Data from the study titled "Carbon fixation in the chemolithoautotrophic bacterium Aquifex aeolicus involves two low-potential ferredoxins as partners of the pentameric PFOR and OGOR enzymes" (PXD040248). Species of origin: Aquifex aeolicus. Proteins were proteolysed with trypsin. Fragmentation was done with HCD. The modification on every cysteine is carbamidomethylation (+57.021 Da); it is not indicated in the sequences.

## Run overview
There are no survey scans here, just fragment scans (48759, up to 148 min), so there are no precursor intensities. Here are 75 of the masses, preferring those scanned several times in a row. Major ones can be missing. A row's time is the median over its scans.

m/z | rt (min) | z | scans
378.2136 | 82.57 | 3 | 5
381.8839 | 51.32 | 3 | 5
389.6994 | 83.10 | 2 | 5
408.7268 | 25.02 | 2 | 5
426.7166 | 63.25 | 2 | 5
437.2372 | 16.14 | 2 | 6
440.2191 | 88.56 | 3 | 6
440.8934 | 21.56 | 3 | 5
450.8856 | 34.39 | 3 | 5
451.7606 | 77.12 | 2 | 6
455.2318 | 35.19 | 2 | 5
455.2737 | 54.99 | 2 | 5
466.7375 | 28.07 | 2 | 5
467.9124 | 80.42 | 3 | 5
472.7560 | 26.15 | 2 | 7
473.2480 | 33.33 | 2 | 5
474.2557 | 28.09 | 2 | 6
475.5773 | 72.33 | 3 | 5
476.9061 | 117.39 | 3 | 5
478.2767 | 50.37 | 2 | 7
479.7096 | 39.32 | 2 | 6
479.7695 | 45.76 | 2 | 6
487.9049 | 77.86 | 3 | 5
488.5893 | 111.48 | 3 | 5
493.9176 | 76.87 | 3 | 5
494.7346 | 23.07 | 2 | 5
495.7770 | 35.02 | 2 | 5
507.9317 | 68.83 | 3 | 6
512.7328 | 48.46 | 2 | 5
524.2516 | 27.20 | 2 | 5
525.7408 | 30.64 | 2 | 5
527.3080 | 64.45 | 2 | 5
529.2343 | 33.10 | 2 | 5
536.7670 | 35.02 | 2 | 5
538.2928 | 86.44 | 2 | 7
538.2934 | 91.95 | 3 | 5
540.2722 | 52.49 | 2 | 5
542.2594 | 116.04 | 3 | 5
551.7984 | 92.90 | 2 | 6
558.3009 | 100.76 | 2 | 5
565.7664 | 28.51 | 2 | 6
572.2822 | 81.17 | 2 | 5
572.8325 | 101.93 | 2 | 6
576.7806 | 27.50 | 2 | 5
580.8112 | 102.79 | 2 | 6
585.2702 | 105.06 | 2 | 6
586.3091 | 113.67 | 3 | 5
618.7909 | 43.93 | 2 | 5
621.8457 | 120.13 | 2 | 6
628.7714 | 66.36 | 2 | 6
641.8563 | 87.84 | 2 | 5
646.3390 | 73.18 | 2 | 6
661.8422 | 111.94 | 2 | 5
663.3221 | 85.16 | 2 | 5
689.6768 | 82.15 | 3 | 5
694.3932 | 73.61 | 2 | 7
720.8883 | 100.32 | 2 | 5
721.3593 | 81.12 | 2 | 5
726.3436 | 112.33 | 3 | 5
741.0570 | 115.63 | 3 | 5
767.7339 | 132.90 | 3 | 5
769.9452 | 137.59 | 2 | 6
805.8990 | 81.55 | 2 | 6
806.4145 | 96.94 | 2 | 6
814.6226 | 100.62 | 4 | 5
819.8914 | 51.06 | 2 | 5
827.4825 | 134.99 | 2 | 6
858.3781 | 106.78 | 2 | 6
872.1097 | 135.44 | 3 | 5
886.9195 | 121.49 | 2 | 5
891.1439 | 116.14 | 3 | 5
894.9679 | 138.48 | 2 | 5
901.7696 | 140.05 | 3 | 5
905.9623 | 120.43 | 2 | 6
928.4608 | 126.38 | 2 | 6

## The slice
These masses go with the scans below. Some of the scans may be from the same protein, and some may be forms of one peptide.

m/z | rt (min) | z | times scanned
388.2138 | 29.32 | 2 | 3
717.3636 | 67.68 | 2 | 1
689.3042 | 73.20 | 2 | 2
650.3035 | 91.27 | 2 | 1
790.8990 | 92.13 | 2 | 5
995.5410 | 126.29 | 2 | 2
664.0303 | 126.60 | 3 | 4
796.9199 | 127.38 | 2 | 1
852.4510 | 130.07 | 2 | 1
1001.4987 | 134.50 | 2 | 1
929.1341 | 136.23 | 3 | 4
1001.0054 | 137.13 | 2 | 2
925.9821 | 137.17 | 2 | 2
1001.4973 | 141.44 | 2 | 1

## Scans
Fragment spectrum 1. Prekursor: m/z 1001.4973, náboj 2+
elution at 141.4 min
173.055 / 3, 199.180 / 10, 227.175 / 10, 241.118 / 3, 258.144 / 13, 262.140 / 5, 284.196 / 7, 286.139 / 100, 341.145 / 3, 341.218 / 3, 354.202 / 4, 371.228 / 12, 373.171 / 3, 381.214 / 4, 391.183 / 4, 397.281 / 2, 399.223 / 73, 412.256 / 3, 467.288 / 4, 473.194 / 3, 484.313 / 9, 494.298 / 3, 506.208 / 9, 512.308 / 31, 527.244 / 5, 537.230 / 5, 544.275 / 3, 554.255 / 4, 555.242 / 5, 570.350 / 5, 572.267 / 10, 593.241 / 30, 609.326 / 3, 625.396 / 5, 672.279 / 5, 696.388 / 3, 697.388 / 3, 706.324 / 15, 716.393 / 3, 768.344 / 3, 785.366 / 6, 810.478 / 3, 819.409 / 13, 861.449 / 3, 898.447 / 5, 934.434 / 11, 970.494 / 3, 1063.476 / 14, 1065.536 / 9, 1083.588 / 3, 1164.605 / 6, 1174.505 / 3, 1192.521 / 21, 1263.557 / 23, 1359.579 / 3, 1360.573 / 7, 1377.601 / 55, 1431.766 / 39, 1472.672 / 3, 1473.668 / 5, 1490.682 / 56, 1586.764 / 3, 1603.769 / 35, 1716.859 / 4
Candidate sequences:
  N[+0.9840]GLIIINAEEDLLSDEDK 98%
Protein: Ferredoxin oxidoreductase gamma subunit (forG1, O67256)
Peaks accounted for:
173.055 / 3 "b2", 199.180 / 10 "LI-CO internal", 227.175 / 10 "LI internal", 241.118 / 3 "unassigned", 258.144 / 13 "a3", 262.140 / 5 "y2", 284.196 / 7 "GLI internal", 286.139 / 100 "b3", 341.145 / 3 "unassigned", 341.218 / 3 "IIN internal", 354.202 / 4 "unassigned", 371.228 / 12 "a4", 373.171 / 3 "y3-H2O", 381.214 / 4 "b4-H2O", 391.183 / 4 "y3", 397.281 / 2 "GLII internal", 399.223 / 73 "b4", 412.256 / 3 "IINA internal", 467.288 / 4 "unassigned", 473.194 / 3 "unassigned", 484.313 / 9 "a5", 494.298 / 3 "b5-H2O", 506.208 / 9 "y4", 512.308 / 31 "b5", 527.244 / 5 "unassigned", 537.230 / 5 "unassigned", 544.275 / 3 "unassigned", 554.255 / 4 "unassigned", 555.242 / 5 "unassigned", 570.350 / 5 "unassigned", 572.267 / 10 "unassigned", 593.241 / 30 "y5", 609.326 / 3 "unassigned", 625.396 / 5 "b6", 672.279 / 5 "unassigned", 696.388 / 3 "unassigned", 697.388 / 3 "unassigned", 706.324 / 15 "y6", 716.393 / 3 "unassigned", 768.344 / 3 "unassigned", 785.366 / 6 "unassigned", 810.478 / 3 "b8", 819.409 / 13 "y7", 861.449 / 3 "unassigned", 898.447 / 5 "unassigned", 934.434 / 11 "y8", 970.494 / 3 "unassigned", 1063.476 / 14 "y9", 1065.536 / 9 "unassigned", 1083.588 / 3 "unassigned", 1164.605 / 6 "unassigned", 1174.505 / 3 "y10-H2O", 1192.521 / 21 "y10", 1263.557 / 23 "y11", 1359.579 / 3 "y12-H2O", 1360.573 / 7 "y12-NH3", 1377.601 / 55 "y12", 1431.766 / 39 "unassigned", 1472.672 / 3 "y13-H2O", 1473.668 / 5 "y13-NH3", 1490.682 / 56 "y13", 1586.764 / 3 "unassigned", 1603.769 / 35 "y14", 1716.859 / 4 "y15"

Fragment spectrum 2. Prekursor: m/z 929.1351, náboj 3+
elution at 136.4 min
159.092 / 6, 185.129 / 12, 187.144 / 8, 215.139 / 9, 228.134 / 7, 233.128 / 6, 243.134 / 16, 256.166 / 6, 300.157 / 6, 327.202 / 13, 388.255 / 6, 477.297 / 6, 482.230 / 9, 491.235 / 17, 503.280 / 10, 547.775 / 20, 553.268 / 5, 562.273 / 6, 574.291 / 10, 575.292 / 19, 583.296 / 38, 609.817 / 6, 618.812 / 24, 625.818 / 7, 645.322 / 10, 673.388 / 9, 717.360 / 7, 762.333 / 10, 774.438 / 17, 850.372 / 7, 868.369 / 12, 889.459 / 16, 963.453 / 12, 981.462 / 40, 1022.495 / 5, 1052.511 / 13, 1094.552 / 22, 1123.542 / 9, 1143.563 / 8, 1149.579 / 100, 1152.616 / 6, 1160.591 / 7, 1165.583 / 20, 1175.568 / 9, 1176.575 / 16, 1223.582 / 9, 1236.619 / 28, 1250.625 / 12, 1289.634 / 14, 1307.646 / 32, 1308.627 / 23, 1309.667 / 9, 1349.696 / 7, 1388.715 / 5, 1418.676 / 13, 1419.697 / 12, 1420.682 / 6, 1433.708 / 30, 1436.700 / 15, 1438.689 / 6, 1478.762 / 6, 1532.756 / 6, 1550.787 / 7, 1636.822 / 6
Candidate sequences: none found

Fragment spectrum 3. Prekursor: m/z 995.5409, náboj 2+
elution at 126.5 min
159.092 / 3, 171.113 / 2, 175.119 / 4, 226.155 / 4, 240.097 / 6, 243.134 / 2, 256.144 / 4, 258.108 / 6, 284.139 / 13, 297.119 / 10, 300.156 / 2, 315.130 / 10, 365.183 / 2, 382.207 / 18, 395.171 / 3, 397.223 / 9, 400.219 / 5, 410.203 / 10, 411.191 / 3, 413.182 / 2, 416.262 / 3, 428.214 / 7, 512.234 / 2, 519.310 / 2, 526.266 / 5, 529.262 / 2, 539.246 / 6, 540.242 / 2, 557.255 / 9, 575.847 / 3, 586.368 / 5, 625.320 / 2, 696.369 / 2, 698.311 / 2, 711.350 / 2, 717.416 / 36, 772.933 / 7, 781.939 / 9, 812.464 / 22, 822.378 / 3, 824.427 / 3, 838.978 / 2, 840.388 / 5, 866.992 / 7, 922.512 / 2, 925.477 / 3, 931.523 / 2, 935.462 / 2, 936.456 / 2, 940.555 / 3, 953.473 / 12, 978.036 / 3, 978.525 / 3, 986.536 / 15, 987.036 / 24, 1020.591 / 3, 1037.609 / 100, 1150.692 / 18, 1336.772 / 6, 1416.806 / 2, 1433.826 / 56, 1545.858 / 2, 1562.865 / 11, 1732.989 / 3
Candidate sequences:
  EQGIEPWLPKPEAVLQR 99%
Protein: Ferredoxin oxidoreductase gamma subunit (forG1, O67256)
Peaks accounted for:
159.092 / 3 "imm(W)", 171.113 / 2 "GI internal", 175.119 / 4 "y1", 226.155 / 4 "PK internal", 240.097 / 6 "b2-H2O", 243.134 / 2 "IE internal", 256.144 / 4 "PW-CO internal", 258.108 / 6 "b2", 284.139 / 13 "PW internal", 297.119 / 10 "b3-H2O", 300.156 / 2 "GIE internal", 315.130 / 10 "b3", 365.183 / 2 "unassigned", 382.207 / 18 "unassigned", 395.171 / 3 "EPW-H2O internal", 397.223 / 9 "PWL internal", 400.219 / 5 "a4", 410.203 / 10 "b4-H2O", 411.191 / 3 "b4-NH3", 413.182 / 2 "EPW internal", 416.262 / 3 "y3", 428.214 / 7 "b4", 512.234 / 2 "unassigned", 519.310 / 2 "y9(2+)", 526.266 / 5 "IEPW internal", 529.262 / 2 "a5", 539.246 / 6 "b5-H2O", 540.242 / 2 "unassigned", 557.255 / 9 "b5", 575.847 / 3 "y10(2+)", 586.368 / 5 "y5", 625.320 / 2 "unassigned", 696.369 / 2 "unassigned", 698.311 / 2 "unassigned", 711.350 / 2 "unassigned", 717.416 / 36 "y12(2+)", 772.933 / 7 "y13-H2O(2+)", 781.939 / 9 "y13(2+)", 812.464 / 22 "y7", 822.378 / 3 "b7-H2O", 824.427 / 3 "unassigned", 838.978 / 2 "unassigned", 840.388 / 5 "b7", 866.992 / 7 "y15(2+)", 922.512 / 2 "y16-NH3(2+)", 925.477 / 3 "a8", 931.523 / 2 "unassigned", 935.462 / 2 "b8-H2O", 936.456 / 2 "unassigned", 940.555 / 3 "y8", 953.473 / 12 "b8", 978.036 / 3 "unassigned", 978.525 / 3 "unassigned", 986.536 / 15 "precursor-H2O(2+)", 987.036 / 24 "precursor-NH3(2+)", 1020.591 / 3 "y9-NH3", 1037.609 / 100 "y9", 1150.692 / 18 "y10", 1336.772 / 6 "y11", 1416.806 / 2 "y12-NH3", 1433.826 / 56 "y12", 1545.858 / 2 "unassigned", 1562.865 / 11 "y13", 1732.989 / 3 "y15"

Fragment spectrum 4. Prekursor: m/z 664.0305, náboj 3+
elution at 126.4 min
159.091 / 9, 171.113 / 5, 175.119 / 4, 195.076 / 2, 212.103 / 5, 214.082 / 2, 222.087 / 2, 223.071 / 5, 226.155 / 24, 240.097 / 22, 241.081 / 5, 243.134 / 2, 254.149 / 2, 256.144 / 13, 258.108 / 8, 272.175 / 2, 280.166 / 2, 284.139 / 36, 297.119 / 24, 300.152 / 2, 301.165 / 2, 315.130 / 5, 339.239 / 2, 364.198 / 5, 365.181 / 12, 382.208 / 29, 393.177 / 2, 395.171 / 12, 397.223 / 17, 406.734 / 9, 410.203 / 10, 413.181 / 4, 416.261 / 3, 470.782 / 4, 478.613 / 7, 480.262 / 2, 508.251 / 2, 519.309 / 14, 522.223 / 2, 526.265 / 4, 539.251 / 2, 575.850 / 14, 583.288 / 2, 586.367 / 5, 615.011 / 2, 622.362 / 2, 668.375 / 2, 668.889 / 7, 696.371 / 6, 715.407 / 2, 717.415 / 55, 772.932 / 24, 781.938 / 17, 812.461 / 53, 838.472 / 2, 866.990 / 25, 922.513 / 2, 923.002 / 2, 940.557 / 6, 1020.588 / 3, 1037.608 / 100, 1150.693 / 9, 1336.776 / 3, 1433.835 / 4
The same neutral mass as scan 3, in a different charge state and at about the same time. The peaks in common include scan 3's y9(2+), y10, y10(2+), y11, y12, y12(2+), y13(2+) and y15(2+).
Candidate sequences:
  EQGIEPWLPKPEAVLQR 99%
Protein: Ferredoxin oxidoreductase gamma subunit (forG1, O67256)
Peaks accounted for:
159.091 / 9 "imm(W)", 171.113 / 5 "GI internal", 175.119 / 4 "y1", 195.076 / 2 "unassigned", 212.103 / 5 "unassigned", 214.082 / 2 "unassigned", 222.087 / 2 "unassigned", 223.071 / 5 "unassigned", 226.155 / 24 "PK internal", 240.097 / 22 "b2-H2O", 241.081 / 5 "b2-NH3", 243.134 / 2 "IE internal", 254.149 / 2 "unassigned", 256.144 / 13 "PW-CO internal", 258.108 / 8 "b2", 272.175 / 2 "unassigned", 280.166 / 2 "unassigned", 284.139 / 36 "PW internal", 297.119 / 24 "b3-H2O", 300.152 / 2 "GIE internal", 301.165 / 2 "unassigned", 315.130 / 5 "b3", 339.239 / 2 "LPK internal", 364.198 / 5 "unassigned", 365.181 / 12 "unassigned", 382.208 / 29 "unassigned", 393.177 / 2 "unassigned", 395.171 / 12 "EPW-H2O internal", 397.223 / 17 "PWL internal", 406.734 / 9 "y7(2+)", 410.203 / 10 "b4-H2O", 413.181 / 4 "EPW internal", 416.261 / 3 "y3", 470.782 / 4 "y8(2+)", 478.613 / 7 "unassigned", 480.262 / 2 "unassigned", 508.251 / 2 "unassigned", 519.309 / 14 "y9(2+)", 522.223 / 2 "unassigned", 526.265 / 4 "IEPW internal", 539.251 / 2 "b5-H2O", 575.850 / 14 "y10(2+)", 583.288 / 2 "unassigned", 586.367 / 5 "y5", 615.011 / 2 "unassigned", 622.362 / 2 "unassigned", 668.375 / 2 "unassigned", 668.889 / 7 "y11(2+)", 696.371 / 6 "unassigned", 715.407 / 2 "y6", 717.415 / 55 "y12(2+)", 772.932 / 24 "y13-H2O(2+)", 781.938 / 17 "y13(2+)", 812.461 / 53 "y7", 838.472 / 2 "y14(2+)", 866.990 / 25 "y15(2+)", 922.513 / 2 "y16-NH3(2+)", 923.002 / 2 "unassigned", 940.557 / 6 "y8", 1020.588 / 3 "y9-NH3", 1037.608 / 100 "y9", 1150.693 / 9 "y10", 1336.776 / 3 "y11", 1433.835 / 4 "y12"

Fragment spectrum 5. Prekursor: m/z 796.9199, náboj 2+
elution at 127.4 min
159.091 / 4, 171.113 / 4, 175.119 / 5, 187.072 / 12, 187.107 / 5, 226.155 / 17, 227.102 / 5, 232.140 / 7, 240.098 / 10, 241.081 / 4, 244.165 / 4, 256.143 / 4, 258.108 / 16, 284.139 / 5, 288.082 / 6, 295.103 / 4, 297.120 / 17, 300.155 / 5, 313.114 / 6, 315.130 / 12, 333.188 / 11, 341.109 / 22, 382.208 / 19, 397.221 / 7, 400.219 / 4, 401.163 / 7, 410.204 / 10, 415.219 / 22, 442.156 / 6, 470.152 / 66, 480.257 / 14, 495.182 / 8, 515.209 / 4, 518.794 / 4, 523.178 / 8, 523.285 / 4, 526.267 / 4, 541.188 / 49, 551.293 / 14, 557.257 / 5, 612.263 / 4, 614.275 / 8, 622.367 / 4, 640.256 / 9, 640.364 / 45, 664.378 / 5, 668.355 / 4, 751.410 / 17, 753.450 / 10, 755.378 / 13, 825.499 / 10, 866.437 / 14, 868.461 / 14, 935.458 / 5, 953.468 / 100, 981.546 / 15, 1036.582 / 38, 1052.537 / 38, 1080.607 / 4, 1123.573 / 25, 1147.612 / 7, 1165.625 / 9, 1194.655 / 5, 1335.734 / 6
Against scan 3, the neutral mass is about 397.24 Da lighter. Recurring here: that scan's b2, b3, b5 and b8. Shifted by that mass, divided by the ion's charge: that scan's y7 to 415.219 (y4 here), y9 to 640.364 (y6 here), y10 to 753.450 (y7 here), y12 to 1036.582 (y9 here), y12(2+) to 518.794 (y9(2+) here).
Candidate sequences:
  EQGIEPWLPKPEAV 99%
Protein: Ferredoxin oxidoreductase gamma subunit (forG1, O67256)
Peaks accounted for:
159.091 / 4 "imm(W)", 171.113 / 4 "y2-H2O", 175.119 / 5 "unassigned", 187.072 / 12 "unassigned", 187.107 / 5 "unassigned", 226.155 / 17 "unassigned", 227.102 / 5 "unassigned", 232.140 / 7 "unassigned", 240.098 / 10 "b2-H2O", 241.081 / 4 "b2-NH3", 244.165 / 4 "unassigned", 256.143 / 4 "unassigned", 258.108 / 16 "b2", 284.139 / 5 "unassigned", 288.082 / 6 "unassigned", 295.103 / 4 "unassigned", 297.120 / 17 "b3-H2O", 300.155 / 5 "y3-H2O", 313.114 / 6 "unassigned", 315.130 / 12 "b3", 333.188 / 11 "unassigned", 341.109 / 22 "unassigned", 382.208 / 19 "unassigned", 397.221 / 7 "PWL internal", 400.219 / 4 "unassigned", 401.163 / 7 "unassigned", 410.204 / 10 "b4-H2O", 415.219 / 22 "y4", 442.156 / 6 "unassigned", 470.152 / 66 "unassigned", 480.257 / 14 "unassigned", 495.182 / 8 "unassigned", 515.209 / 4 "unassigned", 518.794 / 4 "y9(2+)", 523.178 / 8 "unassigned", 523.285 / 4 "PKPEA internal", 526.267 / 4 "IEPW internal", 541.188 / 49 "unassigned", 551.293 / 14 "unassigned", 557.257 / 5 "b5", 612.263 / 4 "unassigned", 614.275 / 8 "unassigned", 622.367 / 4 "PWLPK internal", 640.256 / 9 "unassigned", 640.364 / 45 "y6", 664.378 / 5 "unassigned", 668.355 / 4 "unassigned", 751.410 / 17 "unassigned", 753.450 / 10 "y7", 755.378 / 13 "unassigned", 825.499 / 10 "unassigned", 866.437 / 14 "unassigned", 868.461 / 14 "unassigned", 935.458 / 5 "b8-H2O", 953.468 / 100 "b8", 981.546 / 15 "unassigned", 1036.582 / 38 "y9", 1052.537 / 38 "unassigned", 1080.607 / 4 "unassigned", 1123.573 / 25 "unassigned", 1147.612 / 7 "y10-H2O", 1165.625 / 9 "y10", 1194.655 / 5 "unassigned", 1335.734 / 6 "y12"

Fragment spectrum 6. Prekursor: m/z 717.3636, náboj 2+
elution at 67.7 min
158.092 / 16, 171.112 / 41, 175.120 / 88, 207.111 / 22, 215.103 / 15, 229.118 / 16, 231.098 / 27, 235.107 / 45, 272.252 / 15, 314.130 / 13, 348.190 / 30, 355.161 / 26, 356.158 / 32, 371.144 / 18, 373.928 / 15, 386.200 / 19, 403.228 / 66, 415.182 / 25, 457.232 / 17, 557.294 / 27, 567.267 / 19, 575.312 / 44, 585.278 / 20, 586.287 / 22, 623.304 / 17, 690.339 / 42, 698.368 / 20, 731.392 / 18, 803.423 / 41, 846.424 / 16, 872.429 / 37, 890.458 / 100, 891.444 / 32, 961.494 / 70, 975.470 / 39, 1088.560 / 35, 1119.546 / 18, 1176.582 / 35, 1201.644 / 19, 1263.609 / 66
Candidate sequences:
  VASGGTASLDSAIER 99%
Protein: Ferredoxin oxidoreductase gamma subunit (forG1, O67256)
Peaks accounted for:
158.092 / 16 "y1-NH3", 171.112 / 41 "b2", 175.120 / 88 "y1", 207.111 / 22 "unassigned", 215.103 / 15 "unassigned", 229.118 / 16 "LD internal", 231.098 / 27 "unassigned", 235.107 / 45 "unassigned", 272.252 / 15 "unassigned", 314.130 / 13 "unassigned", 348.190 / 30 "unassigned", 355.161 / 26 "unassigned", 356.158 / 32 "unassigned", 371.144 / 18 "unassigned", 373.928 / 15 "unassigned", 386.200 / 19 "unassigned", 403.228 / 66 "unassigned", 415.182 / 25 "unassigned", 457.232 / 17 "unassigned", 557.294 / 27 "y5-H2O", 567.267 / 19 "unassigned", 575.312 / 44 "y5", 585.278 / 20 "unassigned", 586.287 / 22 "unassigned", 623.304 / 17 "y13-H2O(2+)", 690.339 / 42 "y6", 698.368 / 20 "unassigned", 731.392 / 18 "unassigned", 803.423 / 41 "y7", 846.424 / 16 "unassigned", 872.429 / 37 "unassigned", 890.458 / 100 "y8", 891.444 / 32 "unassigned", 961.494 / 70 "y9", 975.470 / 39 "unassigned", 1088.560 / 35 "unassigned", 1119.546 / 18 "y11", 1176.582 / 35 "y12", 1201.644 / 19 "unassigned", 1263.609 / 66 "y13"

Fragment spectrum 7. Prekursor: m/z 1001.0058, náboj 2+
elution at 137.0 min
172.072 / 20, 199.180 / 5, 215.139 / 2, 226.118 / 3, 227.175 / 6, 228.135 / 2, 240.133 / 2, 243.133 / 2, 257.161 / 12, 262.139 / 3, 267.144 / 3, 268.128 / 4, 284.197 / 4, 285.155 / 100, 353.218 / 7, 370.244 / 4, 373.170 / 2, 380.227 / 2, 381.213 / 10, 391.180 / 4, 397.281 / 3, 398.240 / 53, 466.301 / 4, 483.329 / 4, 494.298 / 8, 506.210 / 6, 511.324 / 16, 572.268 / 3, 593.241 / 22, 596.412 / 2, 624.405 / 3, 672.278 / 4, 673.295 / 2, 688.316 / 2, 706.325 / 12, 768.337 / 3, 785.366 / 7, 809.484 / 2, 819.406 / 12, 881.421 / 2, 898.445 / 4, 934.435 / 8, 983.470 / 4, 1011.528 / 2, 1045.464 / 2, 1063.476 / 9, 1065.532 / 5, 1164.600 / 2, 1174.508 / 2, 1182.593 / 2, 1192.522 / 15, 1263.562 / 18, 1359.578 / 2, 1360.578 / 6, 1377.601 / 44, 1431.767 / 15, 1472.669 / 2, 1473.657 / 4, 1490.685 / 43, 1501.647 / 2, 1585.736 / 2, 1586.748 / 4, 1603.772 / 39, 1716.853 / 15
Relative to scan 1, the neutral mass is about 0.98 Da lighter. Recurring here: that scan's y8, y9, y10, y11, y12, y13, y14 and y15. Shifted by that mass: scan 1's b2 to 172.072, b3 to 285.155, b4 to 398.240, b5 to 511.324, b6 to 624.405.
Candidate sequences:
  NGLIIINAEEDLLSDEDK 99%
Protein: Ferredoxin oxidoreductase gamma subunit (forG1, O67256)
Peaks accounted for:
172.072 / 20 "b2", 199.180 / 5 "LI-CO internal", 215.139 / 2 "unassigned", 226.118 / 3 "unassigned", 227.175 / 6 "LI internal", 228.135 / 2 "IN internal", 240.133 / 2 "unassigned", 243.133 / 2 "unassigned", 257.161 / 12 "a3", 262.139 / 3 "y2", 267.144 / 3 "b3-H2O", 268.128 / 4 "b3-NH3", 284.197 / 4 "GLI internal", 285.155 / 100 "b3", 353.218 / 7 "unassigned", 370.244 / 4 "a4", 373.170 / 2 "y3-H2O", 380.227 / 2 "b4-H2O", 381.213 / 10 "b4-NH3", 391.180 / 4 "y3", 397.281 / 3 "GLII internal", 398.240 / 53 "b4", 466.301 / 4 "unassigned", 483.329 / 4 "a5", 494.298 / 8 "b5-NH3", 506.210 / 6 "y4", 511.324 / 16 "b5", 572.268 / 3 "unassigned", 593.241 / 22 "y5", 596.412 / 2 "a6", 624.405 / 3 "b6", 672.278 / 4 "unassigned", 673.295 / 2 "unassigned", 688.316 / 2 "y6-H2O", 706.325 / 12 "y6", 768.337 / 3 "unassigned", 785.366 / 7 "unassigned", 809.484 / 2 "b8", 819.406 / 12 "y7", 881.421 / 2 "unassigned", 898.445 / 4 "unassigned", 934.435 / 8 "y8", 983.470 / 4 "unassigned", 1011.528 / 2 "unassigned", 1045.464 / 2 "y9-H2O", 1063.476 / 9 "y9", 1065.532 / 5 "unassigned", 1164.600 / 2 "unassigned", 1174.508 / 2 "y10-H2O", 1182.593 / 2 "b11", 1192.522 / 15 "y10", 1263.562 / 18 "y11", 1359.578 / 2 "unassigned", 1360.578 / 6 "y12-NH3", 1377.601 / 44 "y12", 1431.767 / 15 "unassigned", 1472.669 / 2 "y13-H2O", 1473.657 / 4 "y13-NH3", 1490.685 / 43 "y13", 1501.647 / 2 "unassigned", 1585.736 / 2 "unassigned", 1586.748 / 4 "y14-NH3", 1603.772 / 39 "y14", 1716.853 / 15 "y15"

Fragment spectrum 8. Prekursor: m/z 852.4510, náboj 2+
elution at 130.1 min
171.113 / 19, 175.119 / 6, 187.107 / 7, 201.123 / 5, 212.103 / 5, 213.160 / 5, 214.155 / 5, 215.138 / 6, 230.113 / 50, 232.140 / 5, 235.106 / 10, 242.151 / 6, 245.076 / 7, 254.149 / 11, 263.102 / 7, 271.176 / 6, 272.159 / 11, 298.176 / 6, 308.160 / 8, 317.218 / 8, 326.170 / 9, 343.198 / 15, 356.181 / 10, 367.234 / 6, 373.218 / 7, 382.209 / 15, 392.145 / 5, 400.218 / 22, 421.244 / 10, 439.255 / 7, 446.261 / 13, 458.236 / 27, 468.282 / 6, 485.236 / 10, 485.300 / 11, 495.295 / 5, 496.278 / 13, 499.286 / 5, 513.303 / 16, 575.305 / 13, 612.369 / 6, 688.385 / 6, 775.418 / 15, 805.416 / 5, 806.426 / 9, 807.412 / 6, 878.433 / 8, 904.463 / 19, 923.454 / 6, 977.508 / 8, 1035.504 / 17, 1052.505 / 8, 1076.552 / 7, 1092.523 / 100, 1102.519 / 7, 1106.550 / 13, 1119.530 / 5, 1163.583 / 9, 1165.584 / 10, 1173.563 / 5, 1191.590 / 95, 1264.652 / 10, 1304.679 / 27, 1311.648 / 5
Candidate sequences:
  GITQIVGMESIEEGIK 99%
Protein: Ferredoxin oxidoreductase gamma subunit (forG1, O67256)
Peaks accounted for:
171.113 / 19 "b2", 175.119 / 6 "unassigned", 187.107 / 7 "unassigned", 201.123 / 5 "SI internal", 212.103 / 5 "TQ-H2O internal", 213.160 / 5 "IV internal", 214.155 / 5 "QI-CO internal", 215.138 / 6 "IT internal", 230.113 / 50 "TQ internal", 232.140 / 5 "unassigned", 235.106 / 10 "unassigned", 242.151 / 6 "QI internal", 245.076 / 7 "unassigned", 254.149 / 11 "b3-H2O", 263.102 / 7 "unassigned", 271.176 / 6 "unassigned", 272.159 / 11 "b3", 298.176 / 6 "unassigned", 308.160 / 8 "unassigned", 317.218 / 8 "y3", 326.170 / 9 "unassigned", 343.198 / 15 "ITQ internal", 356.181 / 10 "unassigned", 367.234 / 6 "unassigned", 373.218 / 7 "unassigned", 382.209 / 15 "b4-H2O", 392.145 / 5 "unassigned", 400.218 / 22 "b4", 421.244 / 10 "unassigned", 439.255 / 7 "unassigned", 446.261 / 13 "y4", 458.236 / 27 "unassigned", 468.282 / 6 "unassigned", 485.236 / 10 "unassigned", 485.300 / 11 "unassigned", 495.295 / 5 "b5-H2O", 496.278 / 13 "b5-NH3", 499.286 / 5 "unassigned", 513.303 / 16 "b5", 575.305 / 13 "y5", 612.369 / 6 "b6", 688.385 / 6 "y6", 775.418 / 15 "y7", 805.416 / 5 "unassigned", 806.426 / 9 "unassigned", 807.412 / 6 "unassigned", 878.433 / 8 "unassigned", 904.463 / 19 "y8", 923.454 / 6 "unassigned", 977.508 / 8 "unassigned", 1035.504 / 17 "y9", 1052.505 / 8 "unassigned", 1076.552 / 7 "unassigned", 1092.523 / 100 "y10", 1102.519 / 7 "unassigned", 1106.550 / 13 "unassigned", 1119.530 / 5 "unassigned", 1163.583 / 9 "unassigned", 1165.584 / 10 "unassigned", 1173.563 / 5 "unassigned", 1191.590 / 95 "y11", 1264.652 / 10 "unassigned", 1304.679 / 27 "y12", 1311.648 / 5 "unassigned"

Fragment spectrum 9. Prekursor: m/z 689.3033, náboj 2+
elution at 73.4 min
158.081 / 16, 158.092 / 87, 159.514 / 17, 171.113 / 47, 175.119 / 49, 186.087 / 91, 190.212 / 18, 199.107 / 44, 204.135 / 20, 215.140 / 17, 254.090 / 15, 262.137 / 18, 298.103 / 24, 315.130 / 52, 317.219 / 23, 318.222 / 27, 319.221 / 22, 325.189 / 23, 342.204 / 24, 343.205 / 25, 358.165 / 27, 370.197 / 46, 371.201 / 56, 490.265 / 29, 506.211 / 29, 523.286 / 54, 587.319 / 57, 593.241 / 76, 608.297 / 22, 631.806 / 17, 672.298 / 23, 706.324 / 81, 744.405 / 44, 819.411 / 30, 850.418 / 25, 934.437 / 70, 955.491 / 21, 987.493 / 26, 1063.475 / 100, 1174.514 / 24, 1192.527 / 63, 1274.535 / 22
Against scan 7, the neutral mass is about 623.40 Da lighter. The peaks in common include scan 7's y2, y4, y5, y6, y7, y8, y9 and y10.
Candidate sequences:
  NAEEDLLSDEDK 99%
Protein: Ferredoxin oxidoreductase gamma subunit (forG1, O67256)
Peaks accounted for:
158.081 / 16 "unassigned", 158.092 / 87 "a2", 159.514 / 17 "unassigned", 171.113 / 47 "unassigned", 175.119 / 49 "unassigned", 186.087 / 91 "b2", 190.212 / 18 "unassigned", 199.107 / 44 "unassigned", 204.135 / 20 "unassigned", 215.140 / 17 "unassigned", 254.090 / 15 "unassigned", 262.137 / 18 "y2", 298.103 / 24 "b3-NH3", 315.130 / 52 "b3", 317.219 / 23 "unassigned", 318.222 / 27 "unassigned", 319.221 / 22 "unassigned", 325.189 / 23 "unassigned", 342.204 / 24 "DLL internal", 343.205 / 25 "unassigned", 358.165 / 27 "unassigned", 370.197 / 46 "unassigned", 371.201 / 56 "unassigned", 490.265 / 29 "unassigned", 506.211 / 29 "y4", 523.286 / 54 "unassigned", 587.319 / 57 "unassigned", 593.241 / 76 "y5", 608.297 / 22 "unassigned", 631.806 / 17 "unassigned", 672.298 / 23 "unassigned", 706.324 / 81 "y6", 744.405 / 44 "unassigned", 819.411 / 30 "y7", 850.418 / 25 "unassigned", 934.437 / 70 "y8", 955.491 / 21 "unassigned", 987.493 / 26 "unassigned", 1063.475 / 100 "y9", 1174.514 / 24 "y10-H2O", 1192.527 / 63 "y10", 1274.535 / 22 "unassigned"

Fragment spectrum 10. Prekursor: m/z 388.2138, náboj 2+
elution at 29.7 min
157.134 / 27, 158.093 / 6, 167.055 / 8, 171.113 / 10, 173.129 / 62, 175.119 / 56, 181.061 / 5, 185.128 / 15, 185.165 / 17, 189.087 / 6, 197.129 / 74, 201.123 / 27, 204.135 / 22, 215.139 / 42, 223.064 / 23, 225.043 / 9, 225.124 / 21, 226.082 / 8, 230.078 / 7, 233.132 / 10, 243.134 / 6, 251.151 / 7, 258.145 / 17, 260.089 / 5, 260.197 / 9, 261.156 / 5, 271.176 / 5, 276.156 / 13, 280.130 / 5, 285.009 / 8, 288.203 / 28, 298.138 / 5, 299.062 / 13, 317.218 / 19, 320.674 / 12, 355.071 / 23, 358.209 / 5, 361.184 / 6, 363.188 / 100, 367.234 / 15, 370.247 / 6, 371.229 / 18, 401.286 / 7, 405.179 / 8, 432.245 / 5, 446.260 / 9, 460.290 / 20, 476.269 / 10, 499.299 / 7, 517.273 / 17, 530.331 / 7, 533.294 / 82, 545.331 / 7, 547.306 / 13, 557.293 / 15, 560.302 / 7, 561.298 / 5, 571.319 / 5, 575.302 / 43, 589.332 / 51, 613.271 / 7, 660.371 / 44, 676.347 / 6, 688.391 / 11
Candidate sequences:
  SLEEGLK 30%
  SLEEGIK 30%
  SIEEGIK 30%
Leucine and isoleucine cannot be told apart here.
Protein: Ferredoxin oxidoreductase gamma subunit (forG1, O67256)
Fragments explained for the leading candidate:
157.134 / 27 "unassigned", 158.093 / 6 "unassigned", 167.055 / 8 "unassigned", 171.113 / 10 "unassigned", 173.129 / 62 "a2", 175.119 / 56 "unassigned", 181.061 / 5 "unassigned", 185.128 / 15 "unassigned", 185.165 / 17 "unassigned", 189.087 / 6 "unassigned", 197.129 / 74 "unassigned", 201.123 / 27 "b2", 204.135 / 22 "unassigned", 215.139 / 42 "unassigned", 223.064 / 23 "unassigned", 225.043 / 9 "unassigned", 225.124 / 21 "unassigned", 226.082 / 8 "unassigned", 230.078 / 7 "unassigned", 233.132 / 10 "unassigned", 243.134 / 6 "unassigned", 251.151 / 7 "unassigned", 258.145 / 17 "unassigned", 260.089 / 5 "unassigned", 260.197 / 9 "y2", 261.156 / 5 "unassigned", 271.176 / 5 "unassigned", 276.156 / 13 "unassigned", 280.130 / 5 "unassigned", 285.009 / 8 "unassigned", 288.203 / 28 "unassigned", 298.138 / 5 "unassigned", 299.062 / 13 "unassigned", 317.218 / 19 "y3", 320.674 / 12 "unassigned", 355.071 / 23 "unassigned", 358.209 / 5 "unassigned", 361.184 / 6 "unassigned", 363.188 / 100 "unassigned", 367.234 / 15 "unassigned", 370.247 / 6 "unassigned", 371.229 / 18 "unassigned", 401.286 / 7 "unassigned", 405.179 / 8 "unassigned", 432.245 / 5 "unassigned", 446.260 / 9 "y4", 460.290 / 20 "unassigned", 476.269 / 10 "unassigned", 499.299 / 7 "unassigned", 517.273 / 17 "unassigned", 530.331 / 7 "unassigned", 533.294 / 82 "unassigned", 545.331 / 7 "unassigned", 547.306 / 13 "unassigned", 557.293 / 15 "y5-H2O", 560.302 / 7 "unassigned", 561.298 / 5 "unassigned", 571.319 / 5 "unassigned", 575.302 / 43 "y5", 589.332 / 51 "unassigned", 613.271 / 7 "unassigned", 660.371 / 44 "unassigned", 676.347 / 6 "unassigned", 688.391 / 11 "y6"

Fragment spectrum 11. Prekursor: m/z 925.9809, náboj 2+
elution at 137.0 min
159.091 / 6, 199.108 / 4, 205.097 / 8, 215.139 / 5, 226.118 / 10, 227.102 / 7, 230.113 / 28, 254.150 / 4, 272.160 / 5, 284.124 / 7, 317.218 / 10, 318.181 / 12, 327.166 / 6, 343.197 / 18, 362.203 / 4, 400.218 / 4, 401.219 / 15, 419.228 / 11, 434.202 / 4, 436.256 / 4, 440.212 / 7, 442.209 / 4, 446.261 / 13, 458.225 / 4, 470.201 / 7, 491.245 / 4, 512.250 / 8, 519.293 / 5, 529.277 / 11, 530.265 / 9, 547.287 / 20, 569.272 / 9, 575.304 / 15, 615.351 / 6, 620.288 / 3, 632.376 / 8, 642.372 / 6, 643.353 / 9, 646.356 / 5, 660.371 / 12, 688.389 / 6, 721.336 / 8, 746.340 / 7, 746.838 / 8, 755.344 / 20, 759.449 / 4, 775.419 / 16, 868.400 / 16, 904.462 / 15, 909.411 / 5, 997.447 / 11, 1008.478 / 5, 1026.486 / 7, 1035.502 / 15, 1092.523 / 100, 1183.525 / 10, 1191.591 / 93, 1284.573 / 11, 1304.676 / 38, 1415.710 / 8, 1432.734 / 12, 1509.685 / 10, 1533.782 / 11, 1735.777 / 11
Against scan 8, this peptide measures about 147.06 Da heavier. The peaks in common include scan 8's y5, y6, y7, y8, y9, y10, y11 and y12. Moved by the same mass: that scan's b2 to 318.181 (b3 here), b3 to 419.228 (b4 here), b4 to 547.287 (b5 here), b5 to 660.371 (b6 here).
Candidate sequences:
  FGITQIVGMESIEEGIK 99%
Protein: Ferredoxin oxidoreductase gamma subunit (forG1, O67256)
Peaks accounted for:
159.091 / 6 "unassigned", 199.108 / 4 "unassigned", 205.097 / 8 "b2", 215.139 / 5 "IT internal", 226.118 / 10 "unassigned", 227.102 / 7 "unassigned", 230.113 / 28 "TQ internal", 254.150 / 4 "GIT-H2O internal", 272.160 / 5 "GIT internal", 284.124 / 7 "unassigned", 317.218 / 10 "y3", 318.181 / 12 "b3", 327.166 / 6 "unassigned", 343.197 / 18 "ITQ internal", 362.203 / 4 "unassigned", 400.218 / 4 "GITQ internal", 401.219 / 15 "b4-H2O", 419.228 / 11 "b4", 434.202 / 4 "unassigned", 436.256 / 4 "unassigned", 440.212 / 7 "unassigned", 442.209 / 4 "unassigned", 446.261 / 13 "y4", 458.225 / 4 "unassigned", 470.201 / 7 "unassigned", 491.245 / 4 "unassigned", 512.250 / 8 "unassigned", 519.293 / 5 "a5", 529.277 / 11 "b5-H2O", 530.265 / 9 "b5-NH3", 547.287 / 20 "b5", 569.272 / 9 "unassigned", 575.304 / 15 "y5", 615.351 / 6 "unassigned", 620.288 / 3 "unassigned", 632.376 / 8 "a6", 642.372 / 6 "unassigned", 643.353 / 9 "unassigned", 646.356 / 5 "unassigned", 660.371 / 12 "b6", 688.389 / 6 "y6", 721.336 / 8 "unassigned", 746.340 / 7 "unassigned", 746.838 / 8 "unassigned", 755.344 / 20 "unassigned", 759.449 / 4 "unassigned", 775.419 / 16 "y7", 868.400 / 16 "unassigned", 904.462 / 15 "y8", 909.411 / 5 "unassigned", 997.447 / 11 "unassigned", 1008.478 / 5 "unassigned", 1026.486 / 7 "unassigned", 1035.502 / 15 "y9", 1092.523 / 100 "y10", 1183.525 / 10 "unassigned", 1191.591 / 93 "y11", 1284.573 / 11 "unassigned", 1304.676 / 38 "y12", 1415.710 / 8 "y13-NH3", 1432.734 / 12 "y13", 1509.685 / 10 "unassigned", 1533.782 / 11 "y14", 1735.777 / 11 "unassigned"

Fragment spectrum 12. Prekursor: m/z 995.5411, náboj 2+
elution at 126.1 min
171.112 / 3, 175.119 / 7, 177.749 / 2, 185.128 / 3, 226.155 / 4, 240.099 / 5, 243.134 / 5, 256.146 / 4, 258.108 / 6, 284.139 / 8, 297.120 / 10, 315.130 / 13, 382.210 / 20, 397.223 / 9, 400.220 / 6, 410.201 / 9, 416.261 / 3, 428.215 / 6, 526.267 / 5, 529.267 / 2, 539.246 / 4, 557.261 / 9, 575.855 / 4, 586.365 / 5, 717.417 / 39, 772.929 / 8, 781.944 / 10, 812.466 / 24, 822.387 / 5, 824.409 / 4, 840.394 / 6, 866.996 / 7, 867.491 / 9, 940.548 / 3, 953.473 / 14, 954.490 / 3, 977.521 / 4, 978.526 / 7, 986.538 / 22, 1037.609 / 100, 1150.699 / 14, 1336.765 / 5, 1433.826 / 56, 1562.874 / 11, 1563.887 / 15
Same precursor as scan 3 and at about the same time. Shared peaks include scan 3's y10, y10(2+), y11, y12, y12(2+), y13, y13(2+) and y15(2+).
Candidate sequences:
  EQGIEPWLPKPEAVLQR 99%
Protein: Ferredoxin oxidoreductase gamma subunit (forG1, O67256)
Peaks accounted for:
171.112 / 3 "GI internal", 175.119 / 7 "y1", 177.749 / 2 "unassigned", 185.128 / 3 "unassigned", 226.155 / 4 "PK internal", 240.099 / 5 "b2-H2O", 243.134 / 5 "IE internal", 256.146 / 4 "PW-CO internal", 258.108 / 6 "b2", 284.139 / 8 "PW internal", 297.120 / 10 "b3-H2O", 315.130 / 13 "b3", 382.210 / 20 "unassigned", 397.223 / 9 "PWL internal", 400.220 / 6 "a4", 410.201 / 9 "b4-H2O", 416.261 / 3 "y3", 428.215 / 6 "b4", 526.267 / 5 "IEPW internal", 529.267 / 2 "unassigned", 539.246 / 4 "b5-H2O", 557.261 / 9 "b5", 575.855 / 4 "y10(2+)", 586.365 / 5 "y5", 717.417 / 39 "y12(2+)", 772.929 / 8 "y13-H2O(2+)", 781.944 / 10 "y13(2+)", 812.466 / 24 "y7", 822.387 / 5 "b7-H2O", 824.409 / 4 "unassigned", 840.394 / 6 "b7", 866.996 / 7 "y15(2+)", 867.491 / 9 "y15(2+) iso1", 940.548 / 3 "y8", 953.473 / 14 "b8", 954.490 / 3 "unassigned", 977.521 / 4 "unassigned", 978.526 / 7 "unassigned", 986.538 / 22 "precursor-H2O(2+)", 1037.609 / 100 "y9", 1150.699 / 14 "y10", 1336.765 / 5 "y11", 1433.826 / 56 "y12", 1562.874 / 11 "y13", 1563.887 / 15 "y13 iso1"

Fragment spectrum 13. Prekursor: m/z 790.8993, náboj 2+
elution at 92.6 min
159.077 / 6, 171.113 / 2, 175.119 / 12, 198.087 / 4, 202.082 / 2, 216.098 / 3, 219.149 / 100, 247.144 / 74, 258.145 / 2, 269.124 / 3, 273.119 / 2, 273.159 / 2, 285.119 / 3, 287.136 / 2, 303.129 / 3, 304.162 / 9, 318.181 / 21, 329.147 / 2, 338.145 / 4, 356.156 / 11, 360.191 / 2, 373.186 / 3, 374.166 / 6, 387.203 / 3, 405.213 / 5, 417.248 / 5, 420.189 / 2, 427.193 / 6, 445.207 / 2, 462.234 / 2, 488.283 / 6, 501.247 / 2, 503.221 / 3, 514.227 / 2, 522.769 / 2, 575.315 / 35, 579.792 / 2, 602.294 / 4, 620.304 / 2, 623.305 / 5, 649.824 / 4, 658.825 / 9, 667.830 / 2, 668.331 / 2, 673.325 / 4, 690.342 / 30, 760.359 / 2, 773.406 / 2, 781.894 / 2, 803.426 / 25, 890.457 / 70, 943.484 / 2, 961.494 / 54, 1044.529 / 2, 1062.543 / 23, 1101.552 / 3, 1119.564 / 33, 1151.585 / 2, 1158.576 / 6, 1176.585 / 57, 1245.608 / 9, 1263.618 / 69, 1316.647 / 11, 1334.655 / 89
Relative to scan 6, this peptide measures about 147.07 Da heavier. Recurring here: that scan's y5, y6, y7, y8, y9, y11, y12 and y13. Moved by the same mass: scan 6's b2 to 318.181 (b3 here).
Candidate sequences:
  FVASGGTASLDSAIER 99%
Protein: Ferredoxin oxidoreductase gamma subunit (forG1, O67256)
Peaks accounted for:
159.077 / 6 "AS internal", 171.113 / 2 "VA internal", 175.119 / 12 "y1", 198.087 / 4 "ASG-H2O internal", 202.082 / 2 "SGG internal", 216.098 / 3 "ASG internal", 219.149 / 100 "a2", 247.144 / 74 "b2", 258.145 / 2 "VAS internal", 269.124 / 3 "unassigned", 273.119 / 2 "ASGG internal", 273.159 / 2 "unassigned", 285.119 / 3 "unassigned", 287.136 / 2 "y2-NH3", 303.129 / 3 "SGGT internal", 304.162 / 9 "y2", 318.181 / 21 "b3", 329.147 / 2 "unassigned", 338.145 / 4 "unassigned", 356.156 / 11 "unassigned", 360.191 / 2 "unassigned", 373.186 / 3 "unassigned", 374.166 / 6 "unassigned", 387.203 / 3 "b4-H2O", 405.213 / 5 "b4", 417.248 / 5 "y3", 420.189 / 2 "unassigned", 427.193 / 6 "unassigned", 445.207 / 2 "unassigned", 462.234 / 2 "b5", 488.283 / 6 "y4", 501.247 / 2 "b6-H2O", 503.221 / 3 "unassigned", 514.227 / 2 "unassigned", 522.769 / 2 "y10-H2O(2+)", 575.315 / 35 "y5", 579.792 / 2 "y12-H2O(2+)", 602.294 / 4 "b7-H2O", 620.304 / 2 "b7", 623.305 / 5 "y13-H2O(2+)", 649.824 / 4 "unassigned", 658.825 / 9 "y14-H2O(2+)", 667.830 / 2 "y14(2+)", 668.331 / 2 "y14(2+) iso1", 673.325 / 4 "b8-H2O", 690.342 / 30 "y6", 760.359 / 2 "b9-H2O", 773.406 / 2 "unassigned", 781.894 / 2 "precursor-H2O(2+)", 803.426 / 25 "y7", 890.457 / 70 "y8", 943.484 / 2 "y9-H2O", 961.494 / 54 "y9", 1044.529 / 2 "y10-H2O", 1062.543 / 23 "y10", 1101.552 / 3 "y11-H2O", 1119.564 / 33 "y11", 1151.585 / 2 "unassigned", 1158.576 / 6 "y12-H2O", 1176.585 / 57 "y12", 1245.608 / 9 "y13-H2O", 1263.618 / 69 "y13", 1316.647 / 11 "y14-H2O", 1334.655 / 89 "y14"

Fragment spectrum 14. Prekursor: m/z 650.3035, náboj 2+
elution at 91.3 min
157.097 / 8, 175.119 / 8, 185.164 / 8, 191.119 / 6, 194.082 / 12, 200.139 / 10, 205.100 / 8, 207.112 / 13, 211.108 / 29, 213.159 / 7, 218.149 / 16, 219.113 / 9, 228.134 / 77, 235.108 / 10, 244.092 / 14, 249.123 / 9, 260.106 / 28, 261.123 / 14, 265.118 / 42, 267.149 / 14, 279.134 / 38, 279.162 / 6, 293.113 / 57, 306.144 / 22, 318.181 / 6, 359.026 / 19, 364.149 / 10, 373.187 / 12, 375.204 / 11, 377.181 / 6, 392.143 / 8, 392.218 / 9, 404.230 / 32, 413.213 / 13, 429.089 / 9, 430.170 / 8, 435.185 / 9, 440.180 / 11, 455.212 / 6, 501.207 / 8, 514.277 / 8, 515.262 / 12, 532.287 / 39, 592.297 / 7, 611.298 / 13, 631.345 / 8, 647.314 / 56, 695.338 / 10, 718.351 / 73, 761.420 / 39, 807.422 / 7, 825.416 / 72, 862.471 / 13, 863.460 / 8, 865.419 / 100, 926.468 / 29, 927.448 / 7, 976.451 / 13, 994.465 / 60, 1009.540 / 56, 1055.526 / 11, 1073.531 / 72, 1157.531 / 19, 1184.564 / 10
Candidate sequences:
  AAYEFAN[+0.9840]QWAK 99%
Protein: Ferredoxin oxidoreductase gamma subunit (forG1, O67256)
Peaks accounted for:
157.097 / 8 "unassigned", 175.119 / 8 "unassigned", 185.164 / 8 "unassigned", 191.119 / 6 "unassigned", 194.082 / 12 "unassigned", 200.139 / 10 "y2-H2O", 205.100 / 8 "unassigned", 207.112 / 13 "unassigned", 211.108 / 29 "unassigned", 213.159 / 7 "unassigned", 218.149 / 16 "y2", 219.113 / 9 "unassigned", 228.134 / 77 "unassigned", 235.108 / 10 "unassigned", 244.092 / 14 "unassigned", 249.123 / 9 "unassigned", 260.106 / 28 "unassigned", 261.123 / 14 "unassigned", 265.118 / 42 "unassigned", 267.149 / 14 "unassigned", 279.134 / 38 "unassigned", 279.162 / 6 "unassigned", 293.113 / 57 "unassigned", 306.144 / 22 "b3", 318.181 / 6 "unassigned", 359.026 / 19 "unassigned", 364.149 / 10 "AYE internal", 373.187 / 12 "unassigned", 375.204 / 11 "unassigned", 377.181 / 6 "unassigned", 392.143 / 8 "unassigned", 392.218 / 9 "unassigned", 404.230 / 32 "y3", 413.213 / 13 "unassigned", 429.089 / 9 "unassigned", 430.170 / 8 "N[+0.9840]QW internal", 435.185 / 9 "b4", 440.180 / 11 "YEF internal", 455.212 / 6 "unassigned", 501.207 / 8 "AN[+0.9840]QW internal", 514.277 / 8 "y4-H2O", 515.262 / 12 "y4-NH3", 532.287 / 39 "y4", 592.297 / 7 "unassigned", 611.298 / 13 "unassigned", 631.345 / 8 "unassigned", 647.314 / 56 "y5", 695.338 / 10 "unassigned", 718.351 / 73 "y6", 761.420 / 39 "unassigned", 807.422 / 7 "unassigned", 825.416 / 72 "unassigned", 862.471 / 13 "unassigned", 863.460 / 8 "unassigned", 865.419 / 100 "y7", 926.468 / 29 "unassigned", 927.448 / 7 "unassigned", 976.451 / 13 "y8-H2O", 994.465 / 60 "y8", 1009.540 / 56 "unassigned", 1055.526 / 11 "unassigned", 1073.531 / 72 "unassigned", 1157.531 / 19 "y9", 1184.564 / 10 "unassigned"

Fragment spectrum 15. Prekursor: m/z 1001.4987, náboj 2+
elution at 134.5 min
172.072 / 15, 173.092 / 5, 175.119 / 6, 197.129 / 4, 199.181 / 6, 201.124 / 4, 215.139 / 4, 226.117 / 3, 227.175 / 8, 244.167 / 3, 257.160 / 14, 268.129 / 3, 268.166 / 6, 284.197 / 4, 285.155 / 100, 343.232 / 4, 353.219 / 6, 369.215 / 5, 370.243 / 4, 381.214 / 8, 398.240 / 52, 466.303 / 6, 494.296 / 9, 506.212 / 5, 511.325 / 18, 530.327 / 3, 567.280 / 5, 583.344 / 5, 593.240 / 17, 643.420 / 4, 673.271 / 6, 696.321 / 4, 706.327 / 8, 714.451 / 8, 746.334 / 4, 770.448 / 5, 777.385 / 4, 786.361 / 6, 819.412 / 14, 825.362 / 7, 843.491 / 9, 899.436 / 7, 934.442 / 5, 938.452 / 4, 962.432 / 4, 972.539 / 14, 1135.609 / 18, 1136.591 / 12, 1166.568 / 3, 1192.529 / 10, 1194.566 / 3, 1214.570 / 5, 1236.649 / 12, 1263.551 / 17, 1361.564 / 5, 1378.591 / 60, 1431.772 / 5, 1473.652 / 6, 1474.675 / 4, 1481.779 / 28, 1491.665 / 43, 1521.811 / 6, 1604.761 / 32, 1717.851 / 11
Same precursor as scan 1, but 7 min earlier. A modification may sit on another residue here, which would move the fragments between the two sites. Shared peaks include scan 1's y4, y5, y6, y7, y8, y10 and y11.
Candidate sequences:
  NGLIIIN[+0.9840]AEEDLLSDEDK 99%
Protein: Ferredoxin oxidoreductase gamma subunit (forG1, O67256)
Peaks accounted for:
172.072 / 15 "b2", 173.092 / 5 "unassigned", 175.119 / 6 "unassigned", 197.129 / 4 "unassigned", 199.181 / 6 "LI-CO internal", 201.124 / 4 "LS internal", 215.139 / 4 "unassigned", 226.117 / 3 "unassigned", 227.175 / 8 "LI internal", 244.167 / 3 "unassigned", 257.160 / 14 "a3", 268.129 / 3 "b3-NH3", 268.166 / 6 "unassigned", 284.197 / 4 "GLI internal", 285.155 / 100 "b3", 343.232 / 4 "unassigned", 353.219 / 6 "unassigned", 369.215 / 5 "unassigned", 370.243 / 4 "a4", 381.214 / 8 "b4-NH3", 398.240 / 52 "b4", 466.303 / 6 "unassigned", 494.296 / 9 "b5-NH3", 506.212 / 5 "y4", 511.325 / 18 "b5", 530.327 / 3 "unassigned", 567.280 / 5 "unassigned", 583.344 / 5 "unassigned", 593.240 / 17 "y5", 643.420 / 4 "unassigned", 673.271 / 6 "unassigned", 696.321 / 4 "unassigned", 706.327 / 8 "y6", 714.451 / 8 "unassigned", 746.334 / 4 "y13(2+)", 770.448 / 5 "unassigned", 777.385 / 4 "unassigned", 786.361 / 6 "unassigned", 819.412 / 14 "y7", 825.362 / 7 "unassigned", 843.491 / 9 "unassigned", 899.436 / 7 "unassigned", 934.442 / 5 "y8", 938.452 / 4 "unassigned", 962.432 / 4 "unassigned", 972.539 / 14 "unassigned", 1135.609 / 18 "unassigned", 1136.591 / 12 "unassigned", 1166.568 / 3 "b11-NH3", 1192.529 / 10 "y10", 1194.566 / 3 "unassigned", 1214.570 / 5 "unassigned", 1236.649 / 12 "unassigned", 1263.551 / 17 "y11", 1361.564 / 5 "y12-NH3", 1378.591 / 60 "y12", 1431.772 / 5 "unassigned", 1473.652 / 6 "y13-H2O", 1474.675 / 4 "unassigned", 1481.779 / 28 "unassigned", 1491.665 / 43 "y13", 1521.811 / 6 "unassigned", 1604.761 / 32 "y14", 1717.851 / 11 "y15"

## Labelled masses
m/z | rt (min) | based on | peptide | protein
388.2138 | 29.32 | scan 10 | SLEEGLK (I or L uncertain) | forG1
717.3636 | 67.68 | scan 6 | VASGGTASLDSAIER | forG1
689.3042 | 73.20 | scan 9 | NAEEDLLSDEDK | forG1
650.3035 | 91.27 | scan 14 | AAYEFAN[+0.9840]QWAK | forG1
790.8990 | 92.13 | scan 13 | FVASGGTASLDSAIER | forG1
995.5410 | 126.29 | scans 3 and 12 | EQGIEPWLPKPEAVLQR | forG1
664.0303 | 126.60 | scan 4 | EQGIEPWLPKPEAVLQR | forG1
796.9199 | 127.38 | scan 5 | EQGIEPWLPKPEAV | forG1
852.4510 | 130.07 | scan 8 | GITQIVGMESIEEGIK | forG1
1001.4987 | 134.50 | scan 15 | NGLIIIN[+0.9840]AEEDLLSDEDK | forG1
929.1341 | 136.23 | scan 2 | unlabelled | -
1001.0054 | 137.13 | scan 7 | NGLIIINAEEDLLSDEDK | forG1
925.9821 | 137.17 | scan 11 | FGITQIVGMESIEEGIK | forG1
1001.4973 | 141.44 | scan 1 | N[+0.9840]GLIIINAEEDLLSDEDK | forG1

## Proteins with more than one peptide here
- Scans 1, 3, 4, 5, 6, 7, 8, 9, 10, 11, 12, 13, 14 and 15: 10 peptides of Ferredoxin oxidoreductase gamma subunit (forG1, O67256). These scans cover residues 102-119, 157-173, 180-195 and 213-240 of its 241 residues.